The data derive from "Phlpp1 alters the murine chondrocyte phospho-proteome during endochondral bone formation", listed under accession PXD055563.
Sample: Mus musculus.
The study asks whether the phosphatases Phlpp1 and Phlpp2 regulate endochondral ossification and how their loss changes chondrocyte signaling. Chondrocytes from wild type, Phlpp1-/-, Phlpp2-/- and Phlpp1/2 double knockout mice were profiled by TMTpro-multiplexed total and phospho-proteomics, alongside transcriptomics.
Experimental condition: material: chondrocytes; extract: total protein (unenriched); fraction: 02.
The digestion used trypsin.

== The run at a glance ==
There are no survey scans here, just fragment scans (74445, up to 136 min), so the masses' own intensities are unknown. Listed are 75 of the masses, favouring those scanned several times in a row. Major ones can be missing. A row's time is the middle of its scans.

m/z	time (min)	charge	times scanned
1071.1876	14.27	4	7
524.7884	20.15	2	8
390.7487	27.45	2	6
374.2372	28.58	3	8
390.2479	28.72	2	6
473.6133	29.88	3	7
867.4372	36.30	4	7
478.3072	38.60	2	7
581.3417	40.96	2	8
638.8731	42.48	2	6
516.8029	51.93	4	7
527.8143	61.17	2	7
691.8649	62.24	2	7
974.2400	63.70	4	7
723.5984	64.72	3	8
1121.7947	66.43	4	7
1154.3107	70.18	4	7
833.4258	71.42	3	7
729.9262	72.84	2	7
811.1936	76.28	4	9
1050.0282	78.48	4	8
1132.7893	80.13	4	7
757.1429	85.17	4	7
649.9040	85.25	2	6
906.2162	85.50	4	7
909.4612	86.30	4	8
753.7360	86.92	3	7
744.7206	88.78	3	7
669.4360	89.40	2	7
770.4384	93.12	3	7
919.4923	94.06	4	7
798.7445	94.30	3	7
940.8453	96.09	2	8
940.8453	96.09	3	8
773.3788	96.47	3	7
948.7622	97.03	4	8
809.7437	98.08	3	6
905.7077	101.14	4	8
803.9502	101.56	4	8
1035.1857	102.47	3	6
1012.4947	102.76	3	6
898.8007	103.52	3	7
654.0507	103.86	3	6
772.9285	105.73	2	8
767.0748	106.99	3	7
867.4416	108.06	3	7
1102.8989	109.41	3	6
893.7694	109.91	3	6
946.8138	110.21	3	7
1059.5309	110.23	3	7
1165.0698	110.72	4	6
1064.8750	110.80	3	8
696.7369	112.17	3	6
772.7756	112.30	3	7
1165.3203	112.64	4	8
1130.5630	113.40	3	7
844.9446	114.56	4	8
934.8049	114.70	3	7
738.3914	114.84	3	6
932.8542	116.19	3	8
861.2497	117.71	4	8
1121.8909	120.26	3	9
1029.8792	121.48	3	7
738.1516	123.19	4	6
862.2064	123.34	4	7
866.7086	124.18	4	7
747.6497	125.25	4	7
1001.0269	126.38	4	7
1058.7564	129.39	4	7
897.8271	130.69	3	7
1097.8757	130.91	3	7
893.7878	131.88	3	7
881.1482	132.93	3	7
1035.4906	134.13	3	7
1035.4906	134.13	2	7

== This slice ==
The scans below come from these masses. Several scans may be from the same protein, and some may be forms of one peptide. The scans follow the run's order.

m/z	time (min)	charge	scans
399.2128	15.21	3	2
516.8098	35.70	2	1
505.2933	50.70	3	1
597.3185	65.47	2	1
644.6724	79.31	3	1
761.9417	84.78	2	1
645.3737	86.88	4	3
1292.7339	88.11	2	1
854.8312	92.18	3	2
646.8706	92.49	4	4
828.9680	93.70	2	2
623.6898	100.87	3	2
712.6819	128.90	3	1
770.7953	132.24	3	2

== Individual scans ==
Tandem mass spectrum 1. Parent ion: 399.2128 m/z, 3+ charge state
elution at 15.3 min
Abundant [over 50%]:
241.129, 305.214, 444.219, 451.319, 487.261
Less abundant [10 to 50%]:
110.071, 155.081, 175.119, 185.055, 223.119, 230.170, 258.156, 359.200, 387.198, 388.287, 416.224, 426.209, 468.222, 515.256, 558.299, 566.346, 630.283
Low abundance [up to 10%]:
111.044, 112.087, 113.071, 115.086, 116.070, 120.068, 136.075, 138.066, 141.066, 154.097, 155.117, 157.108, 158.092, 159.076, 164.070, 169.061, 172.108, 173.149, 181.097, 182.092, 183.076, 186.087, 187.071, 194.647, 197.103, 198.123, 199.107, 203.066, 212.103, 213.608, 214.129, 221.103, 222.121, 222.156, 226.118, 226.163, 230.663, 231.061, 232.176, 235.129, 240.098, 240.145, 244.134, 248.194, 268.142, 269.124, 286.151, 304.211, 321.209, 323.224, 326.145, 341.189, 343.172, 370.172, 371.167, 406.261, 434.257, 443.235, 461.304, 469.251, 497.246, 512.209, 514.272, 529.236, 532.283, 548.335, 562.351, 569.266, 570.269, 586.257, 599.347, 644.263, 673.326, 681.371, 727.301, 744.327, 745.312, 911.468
Annotated peaks: 451.32 is y1+, 487.26 is a5+, 305.21 is intact tag, 444.22 is b4+, 241.13 is b2-NH3+, 515.26 is b5+, 630.28 is b6+, 258.16 is b2+, 416.22 is a4+, 566.35 is y2+, 359.20 is a3+, 387.20 is b3+, 426.21 is b4-H2O+, 112.09 is Imm-R-NH3, 343.17 is int. REG, 226.16 is y1++, 240.15 is b2-H2O+, 370.17 is b3-NH3+, 497.25 is b5-H2O+, 341.19 is y3++, 548.34 is y2-H2O+, 745.31 is b7+, 727.30 is b7-H2O+, 213.61 is b4-H2O++, 681.37 is y3+
Best match: TREGADDK[+304.2071] (0.99)
Source protein: Golgi-resident adenosine 3',5'-bisphosphate 3'-phosphatase (Bpnt2, Q80V26)

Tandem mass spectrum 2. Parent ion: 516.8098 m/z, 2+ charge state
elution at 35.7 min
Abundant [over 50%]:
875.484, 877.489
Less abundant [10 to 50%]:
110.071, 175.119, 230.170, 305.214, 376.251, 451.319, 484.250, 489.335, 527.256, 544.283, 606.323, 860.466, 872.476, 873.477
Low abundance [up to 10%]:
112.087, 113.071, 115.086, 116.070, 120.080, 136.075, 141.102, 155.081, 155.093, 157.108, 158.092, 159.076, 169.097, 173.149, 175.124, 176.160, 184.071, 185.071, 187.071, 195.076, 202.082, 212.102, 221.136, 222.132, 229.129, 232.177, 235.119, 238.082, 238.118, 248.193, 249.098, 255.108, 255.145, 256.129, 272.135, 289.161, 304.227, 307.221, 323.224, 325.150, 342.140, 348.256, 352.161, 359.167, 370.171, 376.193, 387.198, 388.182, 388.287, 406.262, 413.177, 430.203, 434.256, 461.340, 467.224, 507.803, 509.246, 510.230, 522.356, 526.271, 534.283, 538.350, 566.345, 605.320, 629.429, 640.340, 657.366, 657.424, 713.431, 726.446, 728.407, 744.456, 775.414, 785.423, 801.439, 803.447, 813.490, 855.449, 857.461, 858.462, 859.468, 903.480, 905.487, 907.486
Annotated peaks: 489.34 is b2+, 527.26 is y5-NH3+, 376.25 is b1+, 175.12 is y1+, 544.28 is y5+, 305.21 is intact tag, 657.42 is b4+, 158.09 is y1-NH3+, 359.17 is y3-NH3+, 272.14 is y2-NH3+, 657.37 is y6+, 370.17 is int. PASN, 256.13 is int. PAS, 348.26 is a1+, 289.16 is y2+, 112.09 is Imm-R-NH3, 461.34 is a2+, 507.80 is p-H2O++, 376.19 is y3+, 640.34 is y6-NH3+, 430.20 is y4-NH3+, 744.46 is b5+, 238.12 is int. PAS-H2O, 526.27 is y5-H2O+, 629.43 is a4+, 157.11 is y1-H2O+, 726.45 is b5-H2O+
Best match: [+304.2071]-AIPASNR (0.98)
Source protein: DNA excision repair protein ERCC-6-like (Ercc6l, Q8BHK9)

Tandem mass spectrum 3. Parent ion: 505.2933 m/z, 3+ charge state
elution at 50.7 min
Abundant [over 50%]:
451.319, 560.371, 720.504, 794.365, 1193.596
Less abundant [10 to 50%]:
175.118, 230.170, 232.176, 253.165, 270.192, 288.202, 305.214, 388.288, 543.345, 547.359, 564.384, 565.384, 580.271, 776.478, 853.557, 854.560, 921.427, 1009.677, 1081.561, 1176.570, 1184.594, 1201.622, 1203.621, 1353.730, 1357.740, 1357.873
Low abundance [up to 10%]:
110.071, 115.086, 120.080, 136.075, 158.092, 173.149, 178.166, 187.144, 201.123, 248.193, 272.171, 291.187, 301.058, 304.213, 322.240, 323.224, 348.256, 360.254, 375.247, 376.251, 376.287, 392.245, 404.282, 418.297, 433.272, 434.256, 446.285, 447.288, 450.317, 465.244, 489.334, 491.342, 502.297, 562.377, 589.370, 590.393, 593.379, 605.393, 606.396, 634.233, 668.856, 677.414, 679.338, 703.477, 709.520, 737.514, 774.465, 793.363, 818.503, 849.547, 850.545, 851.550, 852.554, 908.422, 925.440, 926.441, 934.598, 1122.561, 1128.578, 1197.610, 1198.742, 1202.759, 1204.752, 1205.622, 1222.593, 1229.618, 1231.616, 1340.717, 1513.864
Annotated peaks: 720.50 is y3+, 794.37 is b4+, 451.32 is y1+, 305.21 is intact tag, 580.27 is b2+, 590.39 is y2-NH3+, 1513.86 is p+, 465.24 is b1+, 934.60 is y5+, 679.34 is b3+, 304.21 is y2++, 818.50 is y4-NH3+, 703.48 is y3-NH3+
Best match: [+304.2071]-C[+57.0215]DVDIRK[+304.2071] (0.99)
Source protein: Actin, cytoplasmic 2 (Actg1, P63260) (or a close relative)

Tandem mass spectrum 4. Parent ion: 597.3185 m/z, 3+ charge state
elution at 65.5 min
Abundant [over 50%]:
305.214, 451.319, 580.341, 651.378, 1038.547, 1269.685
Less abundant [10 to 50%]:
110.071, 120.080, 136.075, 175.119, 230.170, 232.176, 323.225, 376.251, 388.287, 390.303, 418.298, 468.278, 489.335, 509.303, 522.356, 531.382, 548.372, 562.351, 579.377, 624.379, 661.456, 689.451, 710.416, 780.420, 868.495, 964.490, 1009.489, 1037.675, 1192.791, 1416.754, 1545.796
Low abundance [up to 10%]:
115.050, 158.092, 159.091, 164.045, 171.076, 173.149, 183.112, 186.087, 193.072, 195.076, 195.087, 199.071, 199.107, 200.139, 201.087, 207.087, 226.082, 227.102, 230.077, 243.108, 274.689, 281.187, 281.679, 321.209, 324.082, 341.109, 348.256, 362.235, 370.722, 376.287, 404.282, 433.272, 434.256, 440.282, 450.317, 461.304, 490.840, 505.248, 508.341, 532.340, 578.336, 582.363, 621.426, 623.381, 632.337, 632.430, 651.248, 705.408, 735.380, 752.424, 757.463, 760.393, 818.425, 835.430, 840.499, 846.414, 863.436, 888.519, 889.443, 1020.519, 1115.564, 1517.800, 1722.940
Annotated peaks: 451.32 is y1+, 305.21 is intact tag, 651.38 is b4+, 580.34 is b3+, 579.38 is y2+, 780.42 is b5+, 509.30 is b2+, 562.35 is y2-NH3+, 120.08 is Imm-F, 710.42 is y3+, 1009.49 is b7+, 362.24 is b1+, 623.38 is a4+, 281.68 is y2-NH3++, 752.42 is a5+
Best match: [+304.2071]-GFAAENDAMQK[+304.2071] (0.99)
Source protein: DNA excision repair protein ERCC-6-like (Ercc6l, Q8BHK9)

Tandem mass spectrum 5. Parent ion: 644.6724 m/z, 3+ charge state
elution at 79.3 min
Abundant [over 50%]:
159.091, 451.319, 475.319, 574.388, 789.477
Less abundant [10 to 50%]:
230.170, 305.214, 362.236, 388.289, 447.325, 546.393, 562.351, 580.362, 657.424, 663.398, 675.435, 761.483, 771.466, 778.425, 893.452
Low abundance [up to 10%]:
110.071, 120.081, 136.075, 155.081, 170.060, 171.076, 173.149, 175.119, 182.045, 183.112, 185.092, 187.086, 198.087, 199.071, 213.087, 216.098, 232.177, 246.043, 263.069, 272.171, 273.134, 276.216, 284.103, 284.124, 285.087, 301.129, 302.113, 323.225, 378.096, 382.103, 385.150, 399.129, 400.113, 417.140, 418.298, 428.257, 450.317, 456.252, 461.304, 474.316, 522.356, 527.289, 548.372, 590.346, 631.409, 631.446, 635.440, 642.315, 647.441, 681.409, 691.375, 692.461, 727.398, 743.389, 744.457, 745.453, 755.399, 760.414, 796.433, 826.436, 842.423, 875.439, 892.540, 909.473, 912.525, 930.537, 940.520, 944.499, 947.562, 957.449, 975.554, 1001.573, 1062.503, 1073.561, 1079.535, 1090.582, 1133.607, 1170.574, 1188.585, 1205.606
Annotated peaks: 475.32 is b2+, 451.32 is y1+, 574.39 is b3+, 159.09 is Imm-W, 789.48 is b5+, 580.36 is y2+, 675.44 is b4+, 362.24 is b1+, 447.33 is a2+, 778.43 is y4-CH4SO+, 657.42 is b4-H2O+, 663.40 is y3-CH4SO+, 305.21 is intact tag, 893.45 is y5-CH4SO+, 562.35 is y2-H2O+, 771.47 is b5-H2O+, 761.48 is a5+, 546.39 is a3+, 842.42 is y4+, 727.40 is y3+, 957.45 is y5+, 1188.59 is b8-NH3+, 216.10 is int. TN, 975.55 is b6+, 273.13 is int. NW-CO, 1090.58 is b7+, 263.07 is int. DM[+15.9949], 1073.56 is b7-NH3+, 417.14 is int. WDD, 1205.61 is b8+, 647.44 is a4+, 301.13 is int. NW, 302.11 is int. WD, 947.56 is a6+, 378.10 is int. DDM[+15.9949], 1079.54 is y6-CH4SO+, 198.09 is int. TN-H2O
Best match: [+304.2071]-GIVTNWDDM[+15.9949]EK[+304.2071] (0.99)
Source protein: Actin, cytoplasmic 2 (Actg1, P63260) (or a close relative)

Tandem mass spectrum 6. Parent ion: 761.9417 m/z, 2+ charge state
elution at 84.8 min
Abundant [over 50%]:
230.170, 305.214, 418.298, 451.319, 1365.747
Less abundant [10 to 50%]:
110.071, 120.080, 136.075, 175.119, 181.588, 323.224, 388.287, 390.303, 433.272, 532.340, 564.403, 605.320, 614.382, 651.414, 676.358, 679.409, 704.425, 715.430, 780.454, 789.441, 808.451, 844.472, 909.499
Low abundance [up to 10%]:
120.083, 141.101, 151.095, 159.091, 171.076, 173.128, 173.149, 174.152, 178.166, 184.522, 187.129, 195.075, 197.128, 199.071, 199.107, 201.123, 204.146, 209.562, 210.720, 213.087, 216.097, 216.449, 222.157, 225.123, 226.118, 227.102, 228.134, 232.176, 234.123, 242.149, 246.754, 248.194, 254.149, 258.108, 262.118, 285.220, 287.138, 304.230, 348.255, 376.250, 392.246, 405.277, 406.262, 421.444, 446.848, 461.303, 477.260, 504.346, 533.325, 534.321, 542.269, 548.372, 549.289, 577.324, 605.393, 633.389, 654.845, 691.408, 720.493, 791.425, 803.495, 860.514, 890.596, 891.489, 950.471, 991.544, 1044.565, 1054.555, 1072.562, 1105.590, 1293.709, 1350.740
Annotated peaks: 451.32 is y1+, 305.21 is intact tag, 418.30 is b1+, 532.34 is b2+, 390.30 is a1+, 808.45 is b4+, 136.08 is Imm-Y, 120.08 is Imm-F, 614.38 is y2+, 715.43 is y3+, 909.50 is b5+, 651.41 is a3+, 679.41 is b3+, 780.45 is a4+, 844.47 is y4+, 504.35 is a2+, 991.54 is y5+, 1105.59 is y6+, 891.49 is b5-H2O+, 1072.56 is b6+, 1044.57 is a6+, 791.43 is b4-NH3+, 1054.56 is b6-H2O+
Best match: [+304.2071]-LNFETYK[+304.2071] (0.99)
Source protein: SUN domain-containing protein 1 (Sun1, Q9D666)

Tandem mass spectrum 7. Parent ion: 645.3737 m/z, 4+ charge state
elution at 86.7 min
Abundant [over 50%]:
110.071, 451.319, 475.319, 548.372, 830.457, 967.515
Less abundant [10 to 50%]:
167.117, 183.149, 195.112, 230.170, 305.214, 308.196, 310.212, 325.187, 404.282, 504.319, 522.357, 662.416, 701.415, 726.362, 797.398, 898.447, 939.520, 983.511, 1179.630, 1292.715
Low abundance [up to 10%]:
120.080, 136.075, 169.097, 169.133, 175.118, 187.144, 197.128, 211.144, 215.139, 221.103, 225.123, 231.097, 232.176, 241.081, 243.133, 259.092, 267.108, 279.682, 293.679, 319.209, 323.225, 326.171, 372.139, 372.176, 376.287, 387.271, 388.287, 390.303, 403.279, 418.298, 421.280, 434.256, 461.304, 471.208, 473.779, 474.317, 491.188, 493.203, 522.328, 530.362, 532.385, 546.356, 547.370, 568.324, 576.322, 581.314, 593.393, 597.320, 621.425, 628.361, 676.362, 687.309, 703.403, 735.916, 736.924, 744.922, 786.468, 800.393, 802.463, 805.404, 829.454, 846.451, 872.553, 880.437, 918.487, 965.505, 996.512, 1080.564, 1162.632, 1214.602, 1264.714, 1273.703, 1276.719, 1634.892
Annotated peaks: 548.37 is y2+, 451.32 is y1+, 475.32 is b2+, 110.07 is Imm-H, 830.46 is b5+, 404.28 is b1+, 305.21 is intact tag, 701.42 is b4+, 183.15 is int. PL-CO, 983.51 is b6+, 310.21 is int. PVL, 1292.72 is b9+, 1179.63 is b8+, 662.42 is y3+, 325.19 is int. PLN, 211.14 is int. PL, 1080.56 is b7+, 376.29 is a1+, 197.13 is int. PV, 802.46 is a5+, 965.51 is b6-H2O+, 1264.71 is a9+, 581.31 is b8-H2O++, 744.92 is b11-H2O++, 215.14 is int. LT, 241.08 is int. EE-H2O, 169.13 is int. PV-CO, 259.09 is int. EE, 872.55 is y5+, 703.40 is b10++, 231.10 is int. TE, 169.10 is int. AP, 530.36 is y2-H2O+, 187.14 is int. LT-CO
Best match: [+304.2071]-VAPEEH[+15.9949]PVLLTEAPLNPK[+304.2071] (0.50); else [+304.2071]-VAPEEHP[+15.9949]VLLTEAPLNPK[+304.2071] (0.25); else something unlisted (0.25)
Localization is not certain.
Source protein: Actin, cytoplasmic 2 (Actg1, P63260) (or a close relative), if the peptide is right

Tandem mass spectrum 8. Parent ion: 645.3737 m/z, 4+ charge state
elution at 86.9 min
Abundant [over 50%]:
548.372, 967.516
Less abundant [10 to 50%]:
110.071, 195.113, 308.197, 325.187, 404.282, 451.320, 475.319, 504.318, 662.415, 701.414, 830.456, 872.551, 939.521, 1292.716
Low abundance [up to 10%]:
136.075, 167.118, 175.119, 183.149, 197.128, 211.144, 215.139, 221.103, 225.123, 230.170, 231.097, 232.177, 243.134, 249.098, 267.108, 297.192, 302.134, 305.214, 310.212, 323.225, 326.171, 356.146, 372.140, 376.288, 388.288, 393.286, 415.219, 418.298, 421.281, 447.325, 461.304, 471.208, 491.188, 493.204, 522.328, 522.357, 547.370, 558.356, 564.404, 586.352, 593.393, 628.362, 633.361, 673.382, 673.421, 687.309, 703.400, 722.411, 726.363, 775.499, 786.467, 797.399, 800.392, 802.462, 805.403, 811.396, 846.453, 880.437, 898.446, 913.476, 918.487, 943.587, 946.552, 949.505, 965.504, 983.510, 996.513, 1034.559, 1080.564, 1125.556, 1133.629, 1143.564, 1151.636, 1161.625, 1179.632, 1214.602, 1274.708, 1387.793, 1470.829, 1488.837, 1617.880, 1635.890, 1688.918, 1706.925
Annotated peaks: 548.37 is y2+, 967.52 is b6+, 830.46 is b5+, 451.32 is y1+, 475.32 is b2+, 110.07 is Imm-H, 404.28 is b1+, 701.41 is b4+, 872.55 is y5+, 662.42 is y3+, 939.52 is a6+, 1292.72 is b9+, 325.19 is int. PLN, 1179.63 is b8+, 1488.84 is b11-H2O+, 183.15 is int. PL-CO, 1274.71 is b9-H2O+, 305.21 is intact tag, 1080.56 is b7+, 1161.63 is b8-H2O+, 1617.88 is b12-H2O+, 211.14 is int. PL, 802.46 is a5+, 376.29 is a1+, 703.40 is b10++, 1635.89 is b12+, 1706.93 is b13+, 197.13 is int. LT-H2O, 1151.64 is a8+, 1387.79 is b10-H2O+, 267.11 is int. EH, 775.50 is y4+, 943.59 is y6+, 415.22 is int. LTEA, 949.51 is b6-H2O+, 356.15 is int. PEE, 493.20 is int. PEEH, 215.14 is int. LT, 673.42 is a4+, 302.13 is int. TEA, 231.10 is int. TE, 249.10 is int. EH-H2O, 1688.92 is b13-H2O+, 447.33 is a2+
Best match: [+304.2071]-VAPEEHP[+15.9949]VLLTEAPLNPK[+304.2071] (0.65); else [+304.2071]-VAPEEH[+15.9949]PVLLTEAPLNPK[+304.2071] (0.10); else something unlisted (0.25)
Localization is not certain.
Source protein: Actin, cytoplasmic 2 (Actg1, P63260) (or a close relative), if the peptide is right

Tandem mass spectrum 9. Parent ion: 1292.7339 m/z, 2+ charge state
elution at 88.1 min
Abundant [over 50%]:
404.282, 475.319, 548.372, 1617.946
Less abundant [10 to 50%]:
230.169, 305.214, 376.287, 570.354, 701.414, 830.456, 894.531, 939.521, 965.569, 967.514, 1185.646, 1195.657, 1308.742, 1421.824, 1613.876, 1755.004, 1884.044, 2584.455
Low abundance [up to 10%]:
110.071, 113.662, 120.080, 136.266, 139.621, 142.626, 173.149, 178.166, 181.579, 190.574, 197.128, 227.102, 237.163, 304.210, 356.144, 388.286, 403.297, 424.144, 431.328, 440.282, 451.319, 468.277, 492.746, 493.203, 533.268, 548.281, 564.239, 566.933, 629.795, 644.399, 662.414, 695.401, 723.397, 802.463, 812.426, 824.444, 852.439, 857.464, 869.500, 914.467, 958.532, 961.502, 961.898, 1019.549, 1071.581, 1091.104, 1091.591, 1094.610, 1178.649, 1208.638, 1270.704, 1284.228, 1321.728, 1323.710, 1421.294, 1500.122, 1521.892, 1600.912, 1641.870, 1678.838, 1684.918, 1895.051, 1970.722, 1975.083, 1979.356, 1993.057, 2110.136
Annotated peaks: 1617.95 is y12+, 404.28 is b1+, 475.32 is b2+, 548.37 is y2+, 2584.46 is p+, 376.29 is a1+, 1755.00 is y13+, 305.21 is intact tag, 830.46 is b5+, 1308.74 is y9+, 1195.66 is y8+, 1884.04 is y14+, 1613.88 is a12+, 967.51 is b6+, 1421.82 is y10+, 701.41 is b4+, 939.52 is a6+, 451.32 is y1+, 1641.87 is b12+, 695.40 is b10++, 2110.14 is y16+, 662.41 is y3+, 802.46 is a5+, 1094.61 is y7+, 1284.23 is p-NH3++, 356.14 is int. PEE, 1600.91 is y12-NH3+, 493.20 is int. PEEH, 869.50 is y13-NH3++, 110.07 is Imm-H, 644.40 is y3-H2O+, 227.10 is int. PE, 197.13 is int. PV
Best match: [+304.2071]-VAPEEHPVLLTEAPLNPK[+304.2071] with a sodium ion in place of a proton (+21.982 Da) (unlocalised) (0.90)
Source protein: Actin, cytoplasmic 2 (Actg1, P63260) (or a close relative)

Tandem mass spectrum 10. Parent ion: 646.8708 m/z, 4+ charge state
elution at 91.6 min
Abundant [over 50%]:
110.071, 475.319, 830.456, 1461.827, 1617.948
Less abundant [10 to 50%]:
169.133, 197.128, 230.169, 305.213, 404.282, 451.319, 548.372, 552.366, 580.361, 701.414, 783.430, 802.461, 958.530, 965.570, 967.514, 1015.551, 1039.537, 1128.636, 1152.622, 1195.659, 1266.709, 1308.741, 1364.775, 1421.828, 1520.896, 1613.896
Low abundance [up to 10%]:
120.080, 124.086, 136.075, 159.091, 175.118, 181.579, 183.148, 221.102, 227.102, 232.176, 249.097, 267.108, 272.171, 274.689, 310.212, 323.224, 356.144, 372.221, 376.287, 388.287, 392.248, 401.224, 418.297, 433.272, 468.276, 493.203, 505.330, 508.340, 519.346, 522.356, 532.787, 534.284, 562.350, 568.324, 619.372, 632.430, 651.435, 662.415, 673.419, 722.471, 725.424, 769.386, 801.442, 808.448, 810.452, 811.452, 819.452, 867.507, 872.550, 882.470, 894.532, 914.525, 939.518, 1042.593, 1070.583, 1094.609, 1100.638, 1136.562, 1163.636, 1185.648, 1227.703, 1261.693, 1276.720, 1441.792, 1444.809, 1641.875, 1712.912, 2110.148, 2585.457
The same neutral mass as scan 9, at another charge, but 4 min later. The peaks in common include scan 9's y2+, y3+, y7+, y8+, y9+, y10+, y12+ and y16+.
Annotated peaks: 830.46 is b5+, 1617.95 is y12+, 475.32 is b2+, 110.07 is Imm-H, 451.32 is y1+, 1421.83 is y10+, 404.28 is b1+, 701.41 is b4+, 1308.74 is y9+, 967.51 is b6+, 548.37 is y2+, 1520.90 is y11+, 1195.66 is y8+, 305.21 is intact tag, 169.13 is int. PV-CO, 197.13 is int. PV, 802.46 is a5+, 310.21 is int. PVL, 1712.91 is b13+, 1641.88 is b12+, 376.29 is a1+, 939.52 is a6+, 673.42 is a4+, 267.11 is int. EH, 356.14 is int. PEE, 274.69 is y2++, 1276.72 is b9+, 227.10 is int. PE, 532.79 is b7++, 1163.64 is b8+, 249.10 is int. EH-H2O, 662.42 is y3+, 2110.15 is y16+, 1094.61 is y7+, 872.55 is y5+, 493.20 is int. PEEH
Best match: [+304.2071]-VAPEEHPVLLTEAPLNPK[+304.2071] with a sodium ion in place of a proton (+21.982 Da); the site is not settled (0.90)
Source protein: Actin, cytoplasmic 2 (Actg1, P63260) (or a close relative)

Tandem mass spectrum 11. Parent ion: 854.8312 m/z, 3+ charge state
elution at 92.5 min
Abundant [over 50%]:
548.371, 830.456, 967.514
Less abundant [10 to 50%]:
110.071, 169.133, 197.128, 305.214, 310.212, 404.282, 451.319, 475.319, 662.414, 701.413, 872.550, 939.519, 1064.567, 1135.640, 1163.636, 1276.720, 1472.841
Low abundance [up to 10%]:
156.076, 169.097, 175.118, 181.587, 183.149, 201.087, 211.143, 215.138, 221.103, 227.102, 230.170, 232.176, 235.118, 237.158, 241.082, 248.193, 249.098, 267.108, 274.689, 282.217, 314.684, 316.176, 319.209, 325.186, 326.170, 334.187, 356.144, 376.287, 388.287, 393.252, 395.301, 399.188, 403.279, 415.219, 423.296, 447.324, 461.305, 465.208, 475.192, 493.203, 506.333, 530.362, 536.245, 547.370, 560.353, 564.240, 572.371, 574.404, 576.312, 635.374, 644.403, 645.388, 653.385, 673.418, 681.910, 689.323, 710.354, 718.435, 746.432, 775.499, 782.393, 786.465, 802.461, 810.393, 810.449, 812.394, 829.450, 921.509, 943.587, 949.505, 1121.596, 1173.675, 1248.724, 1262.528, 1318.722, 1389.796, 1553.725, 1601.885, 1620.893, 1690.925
Against scan 9, the neutral mass is about 21.98 Da lighter. The peaks in common include that scan's b1+, b2+, b4+, b5+, b6+, y1+, y2+ and y3+. Shifted by that mass: that scan's y8+ to 1173.68.
Annotated peaks: 967.51 is b6+, 548.37 is y2+, 830.46 is b5+, 475.32 is b2+, 1163.64 is b8+, 110.07 is Imm-H, 404.28 is b1+, 1135.64 is a8+, 939.52 is a6+, 1064.57 is b7+, 1276.72 is b9+, 701.41 is b4+, 872.55 is y5+, 197.13 is int. PV, 310.21 is int. PVL, 662.41 is y3+, 169.13 is int. PV-CO, 451.32 is y1+, 1472.84 is b11-H2O+, 305.21 is intact tag, 1248.72 is a9+, 376.29 is a1+, 802.46 is a5+, 949.51 is b6-H2O+, 943.59 is y6+, 267.11 is int. EH, 183.15 is int. PL-CO, 356.14 is int. PEE, 325.19 is int. PLN, 235.12 is int. HP, 211.14 is int. PL, 1601.89 is b12-H2O+, 493.20 is int. PEEH, 775.50 is y4+, 1389.80 is b10+, 1690.93 is b13+, 645.39 is y3-NH3+, 644.40 is y3-H2O+, 1173.68 is y8+, 274.69 is y2++, 227.10 is int. PE, 673.42 is a4+, 530.36 is y2-H2O+, 249.10 is int. EH-H2O, 423.30 is int. PVLL, 635.37 is y9-NH3++, 689.32 is int. PEEHPV, 215.14 is int. LT, 399.19 is int. TEAP, 415.22 is int. LTEA, 653.39 is int. PVLLTE, 447.32 is a2+, 334.19 is int. HPV, 810.45 is b12++, 169.10 is int. AP, 572.37 is b3+, 201.09 is int. EA
Best match: [+304.2071]-VAPEEHPVLLTEAPLNPK[+304.2071] (0.99)
Source protein: Actin, cytoplasmic 2 (Actg1, P63260) (or a close relative)

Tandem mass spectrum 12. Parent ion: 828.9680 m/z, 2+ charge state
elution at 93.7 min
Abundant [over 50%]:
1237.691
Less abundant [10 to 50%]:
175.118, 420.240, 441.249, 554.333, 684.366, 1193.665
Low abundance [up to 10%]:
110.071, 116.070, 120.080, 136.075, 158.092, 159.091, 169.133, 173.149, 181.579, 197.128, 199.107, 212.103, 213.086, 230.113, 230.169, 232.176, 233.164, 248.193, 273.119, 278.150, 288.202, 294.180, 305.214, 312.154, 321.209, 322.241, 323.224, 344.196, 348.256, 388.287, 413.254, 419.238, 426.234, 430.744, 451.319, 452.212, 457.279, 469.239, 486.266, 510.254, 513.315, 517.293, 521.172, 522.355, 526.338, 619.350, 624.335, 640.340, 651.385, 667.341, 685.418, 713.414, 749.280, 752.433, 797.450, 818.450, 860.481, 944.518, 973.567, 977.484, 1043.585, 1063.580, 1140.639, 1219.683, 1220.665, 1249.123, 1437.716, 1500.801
Annotated peaks: 1237.69 is y11+, 420.24 is b1+, 441.25 is int. PPVF, 175.12 is y1+, 684.37 is y6+, 554.33 is int. PPVFI, 305.21 is intact tag, 469.24 is y4-NH3+, 344.20 is int. PVF, 1220.67 is y11-NH3+, 486.27 is y4+, 944.52 is y8+, 294.18 is int. PPV, 197.13 is int. PV, 169.13 is int. PV-CO, 120.08 is Imm-F, 1140.64 is y10+, 860.48 is b5+, 1219.68 is y11-H2O+, 797.45 is y7+, 713.41 is b4+, 1043.59 is y9+, 312.15 is int. PVD, 667.34 is y6-NH3+, 517.29 is b2+, 273.12 is y2-NH3+, 619.35 is y11++, 158.09 is y1-NH3+, 973.57 is b6+, 199.11 is int. PT, 510.25 is int. PTPVD, 457.28 is int. PVFI, 685.42 is a4+, 651.39 is int. PPVFIP
Best match: [+304.2071]-DPPVFIPTPVDR (0.99)
Source protein: MKIAA0225 protein (Nup205, Q6ZQG1)

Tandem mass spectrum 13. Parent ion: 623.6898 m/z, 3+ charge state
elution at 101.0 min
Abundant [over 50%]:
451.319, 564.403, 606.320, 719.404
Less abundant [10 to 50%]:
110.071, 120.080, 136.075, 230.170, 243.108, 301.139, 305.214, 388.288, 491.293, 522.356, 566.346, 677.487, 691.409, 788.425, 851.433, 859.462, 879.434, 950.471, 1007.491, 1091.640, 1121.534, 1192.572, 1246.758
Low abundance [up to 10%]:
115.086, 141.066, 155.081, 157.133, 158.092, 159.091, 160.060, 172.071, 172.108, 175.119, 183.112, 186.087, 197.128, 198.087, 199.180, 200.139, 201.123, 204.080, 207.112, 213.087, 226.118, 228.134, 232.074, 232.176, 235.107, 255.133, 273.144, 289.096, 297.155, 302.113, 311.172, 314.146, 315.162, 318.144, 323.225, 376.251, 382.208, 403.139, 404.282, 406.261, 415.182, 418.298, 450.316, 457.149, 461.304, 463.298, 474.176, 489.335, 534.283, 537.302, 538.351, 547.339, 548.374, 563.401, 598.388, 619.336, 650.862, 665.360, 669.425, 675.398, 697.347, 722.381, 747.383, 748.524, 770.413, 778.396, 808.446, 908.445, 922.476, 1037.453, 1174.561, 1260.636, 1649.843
Annotated peaks: 451.32 is y1+, 564.40 is y2+, 606.32 is b2+, 719.40 is b3+, 1192.57 is b8+, 879.43 is b4+, 677.49 is y3+, 305.21 is intact tag, 1007.49 is b6+, 950.47 is b5+, 243.11 is int. AGN, 1121.53 is b7+, 491.29 is b1+, 691.41 is a3+, 159.09 is Imm-W, 172.07 is int. GN, 314.15 is int. AGNA, 748.52 is y4+, 186.09 is int. NA, 232.07 is int. C[+57.0215]A, 158.09 is int. NA-CO, 289.10 is int. C[+57.0215]AG, 403.14 is int. C[+57.0215]AGN, 463.30 is a1+, 204.08 is int. C[+57.0215]A-CO, 922.48 is a5+, 1174.56 is b8-H2O+
Best match: [+304.2071]-WDIC[+57.0215]AGNAILK[+304.2071] (0.99)
Source protein: Golgi-resident adenosine 3',5'-bisphosphate 3'-phosphatase (Bpnt2, Q80V26)

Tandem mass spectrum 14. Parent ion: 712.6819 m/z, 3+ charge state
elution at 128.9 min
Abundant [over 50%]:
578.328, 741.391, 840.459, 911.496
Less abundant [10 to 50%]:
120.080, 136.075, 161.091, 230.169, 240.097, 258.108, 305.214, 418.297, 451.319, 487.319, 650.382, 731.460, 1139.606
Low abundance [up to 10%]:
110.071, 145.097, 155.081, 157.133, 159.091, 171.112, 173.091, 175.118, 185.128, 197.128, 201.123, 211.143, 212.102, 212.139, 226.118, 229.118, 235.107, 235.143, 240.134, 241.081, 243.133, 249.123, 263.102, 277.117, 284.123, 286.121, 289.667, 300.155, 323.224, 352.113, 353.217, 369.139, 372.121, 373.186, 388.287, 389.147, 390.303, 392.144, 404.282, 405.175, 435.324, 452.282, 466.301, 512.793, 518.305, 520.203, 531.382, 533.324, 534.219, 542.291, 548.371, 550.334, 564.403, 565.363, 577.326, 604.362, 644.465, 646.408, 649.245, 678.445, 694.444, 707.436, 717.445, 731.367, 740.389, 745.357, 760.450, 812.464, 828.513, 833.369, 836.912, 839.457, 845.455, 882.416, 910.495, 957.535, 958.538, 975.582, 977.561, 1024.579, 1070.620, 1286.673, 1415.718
Annotated peaks: 741.39 is b3+, 578.33 is b2+, 840.46 is b4+, 911.50 is b5+, 136.08 is Imm-Y, 418.30 is b1+, 120.08 is Imm-F, 1139.61 is b7+, 258.11 is int. EQ, 305.21 is intact tag, 240.10 is int. EQ-H2O, 161.09 is y2+, 173.09 is int. AT, 1024.58 is b6+, 145.10 is int. AT-CO, 300.16 is int. ALD, 277.12 is int. FE, 812.46 is a4+, 235.11 is int. DF-CO, 390.30 is a1+, 550.33 is a2+, 263.10 is int. DF, 155.08 is int. AT-H2O, 392.14 is int. DFE, 1415.72 is b9+, 185.13 is int. AL, 405.18 is int. FEQ, 157.13 is int. AL-CO, 389.15 is int. QEM, 229.12 is int. LD, 534.22 is int. FEQE, 1286.67 is b8+, 249.12 is int. FE-CO, 201.12 is int. LD-CO, 520.20 is int. DFEQ, 171.11 is int. VA
Best match: [+304.2071]-LC[+57.0215]YVALDFEQEMATAA (0.99)
Source protein: Actin, cytoplasmic 2 (Actg1, P63260) (or a close relative)

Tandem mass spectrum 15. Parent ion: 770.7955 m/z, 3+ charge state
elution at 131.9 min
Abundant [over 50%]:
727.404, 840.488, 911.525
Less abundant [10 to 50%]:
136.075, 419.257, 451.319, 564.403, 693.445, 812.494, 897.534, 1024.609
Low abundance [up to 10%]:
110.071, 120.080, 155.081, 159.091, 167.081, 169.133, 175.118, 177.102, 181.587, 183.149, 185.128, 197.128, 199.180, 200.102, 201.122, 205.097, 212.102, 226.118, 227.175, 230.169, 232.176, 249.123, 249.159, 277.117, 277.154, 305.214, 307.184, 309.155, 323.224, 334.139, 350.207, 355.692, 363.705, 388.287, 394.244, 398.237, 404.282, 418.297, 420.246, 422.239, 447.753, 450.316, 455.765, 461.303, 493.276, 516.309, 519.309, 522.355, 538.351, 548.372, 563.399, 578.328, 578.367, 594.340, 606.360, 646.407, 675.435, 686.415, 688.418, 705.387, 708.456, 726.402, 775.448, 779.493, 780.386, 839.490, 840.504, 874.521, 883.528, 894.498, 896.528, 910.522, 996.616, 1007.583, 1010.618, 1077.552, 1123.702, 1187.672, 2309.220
Annotated peaks: 911.53 is b6+, 840.49 is b5+, 727.40 is b4+, 451.32 is y1+, 1024.61 is b7+, 564.40 is y2+, 897.53 is y5+, 419.26 is b1+, 136.08 is Imm-Y, 812.49 is a5+, 693.45 is y3+, 120.08 is Imm-F, 1187.67 is b8+, 1010.62 is y6+, 493.28 is int. PPNLA, 305.21 is intact tag, 606.36 is int. PPNLAL, 249.16 is int. LY-CO, 309.16 is int. PPN, 277.15 is int. LY, 422.24 is int. PPNL, 675.44 is y3-H2O+, 516.31 is b2+, 277.12 is int. FE, 177.10 is int. GF-CO, 894.50 is b6-NH3+, 883.53 is a6+, 227.18 is int. LL, 1007.58 is b7-NH3+, 185.13 is int. LA, 334.14 is int. GFE, 205.10 is int. GF, 1123.70 is y7+, 249.12 is int. FE-CO, 199.18 is int. LL-CO, 212.10 is int. PN, 996.62 is a7+
Best match: [+304.2071]-NPPNLALYLLGFELK[+304.2071] (0.99)
Source protein: MKIAA0225 protein (Nup205, Q6ZQG1)

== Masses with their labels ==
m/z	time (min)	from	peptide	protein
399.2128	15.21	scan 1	TREGADDK[+304.2071]	Bpnt2
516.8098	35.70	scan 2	[+304.2071]-AIPASNR	Ercc6l
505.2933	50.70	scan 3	[+304.2071]-C[+57.0215]DVDIRK[+304.2071]	Actg1 (or a close relative)
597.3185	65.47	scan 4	[+304.2071]-GFAAENDAMQK[+304.2071]	Ercc6l
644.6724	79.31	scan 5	[+304.2071]-GIVTNWDDM[+15.9949]EK[+304.2071]	Actg1 (or a close relative)
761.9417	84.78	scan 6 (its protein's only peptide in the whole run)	[+304.2071]-LNFETYK[+304.2071]	Sun1 (rests on one peptide)
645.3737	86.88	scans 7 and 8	[+304.2071]-VAPEEHP[+15.9949]VLLTEAPLNPK[+304.2071] (uncertain)	Actg1 (or a close relative), if the peptide is right
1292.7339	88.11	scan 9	[+304.2071]-VAPEEHPVLLTEAPLNPK[+304.2071] plus a sodium ion in place of a proton (+21.982 Da), site not determined	Actg1 (or a close relative)
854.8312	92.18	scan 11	[+304.2071]-VAPEEHPVLLTEAPLNPK[+304.2071]	Actg1 (or a close relative)
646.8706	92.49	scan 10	[+304.2071]-VAPEEHPVLLTEAPLNPK[+304.2071], carrying a sodium ion in place of a proton (+21.982 Da) at an undetermined site	Actg1 (or a close relative)
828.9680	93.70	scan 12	[+304.2071]-DPPVFIPTPVDR	Nup205
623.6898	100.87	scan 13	[+304.2071]-WDIC[+57.0215]AGNAILK[+304.2071]	Bpnt2
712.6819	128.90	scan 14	[+304.2071]-LC[+57.0215]YVALDFEQEMATAA	Actg1 (or a close relative)
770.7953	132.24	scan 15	[+304.2071]-NPPNLALYLLGFELK[+304.2071]	Nup205

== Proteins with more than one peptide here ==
- Scans 1 and 13: 2 peptides of Golgi-resident adenosine 3',5'-bisphosphate 3'-phosphatase (Bpnt2, Q80V26). These scans cover residues 96-103 and 297-307 of its 356 residues.
- Scans 2 and 4: 2 peptides of DNA excision repair protein ERCC-6-like (Ercc6l, Q8BHK9). These scans cover residues 247-253 and 836-846 of its 1240 residues.
- Scans 3, 5, 9, 10, 11 and 14: 4 peptides of Actin, cytoplasmic 2 (Actg1, P63260). These scans cover residues 74-84, 96-113, 216-231 and 285-291 of its 375 residues. Each could also come from a close relative. Scans 7 and 8 may belong here too.
- Scans 12 and 15: 2 peptides of MKIAA0225 protein (Nup205, Q6ZQG1). These scans cover residues 1057-1071 and 1663-1674 of its 2067 residues.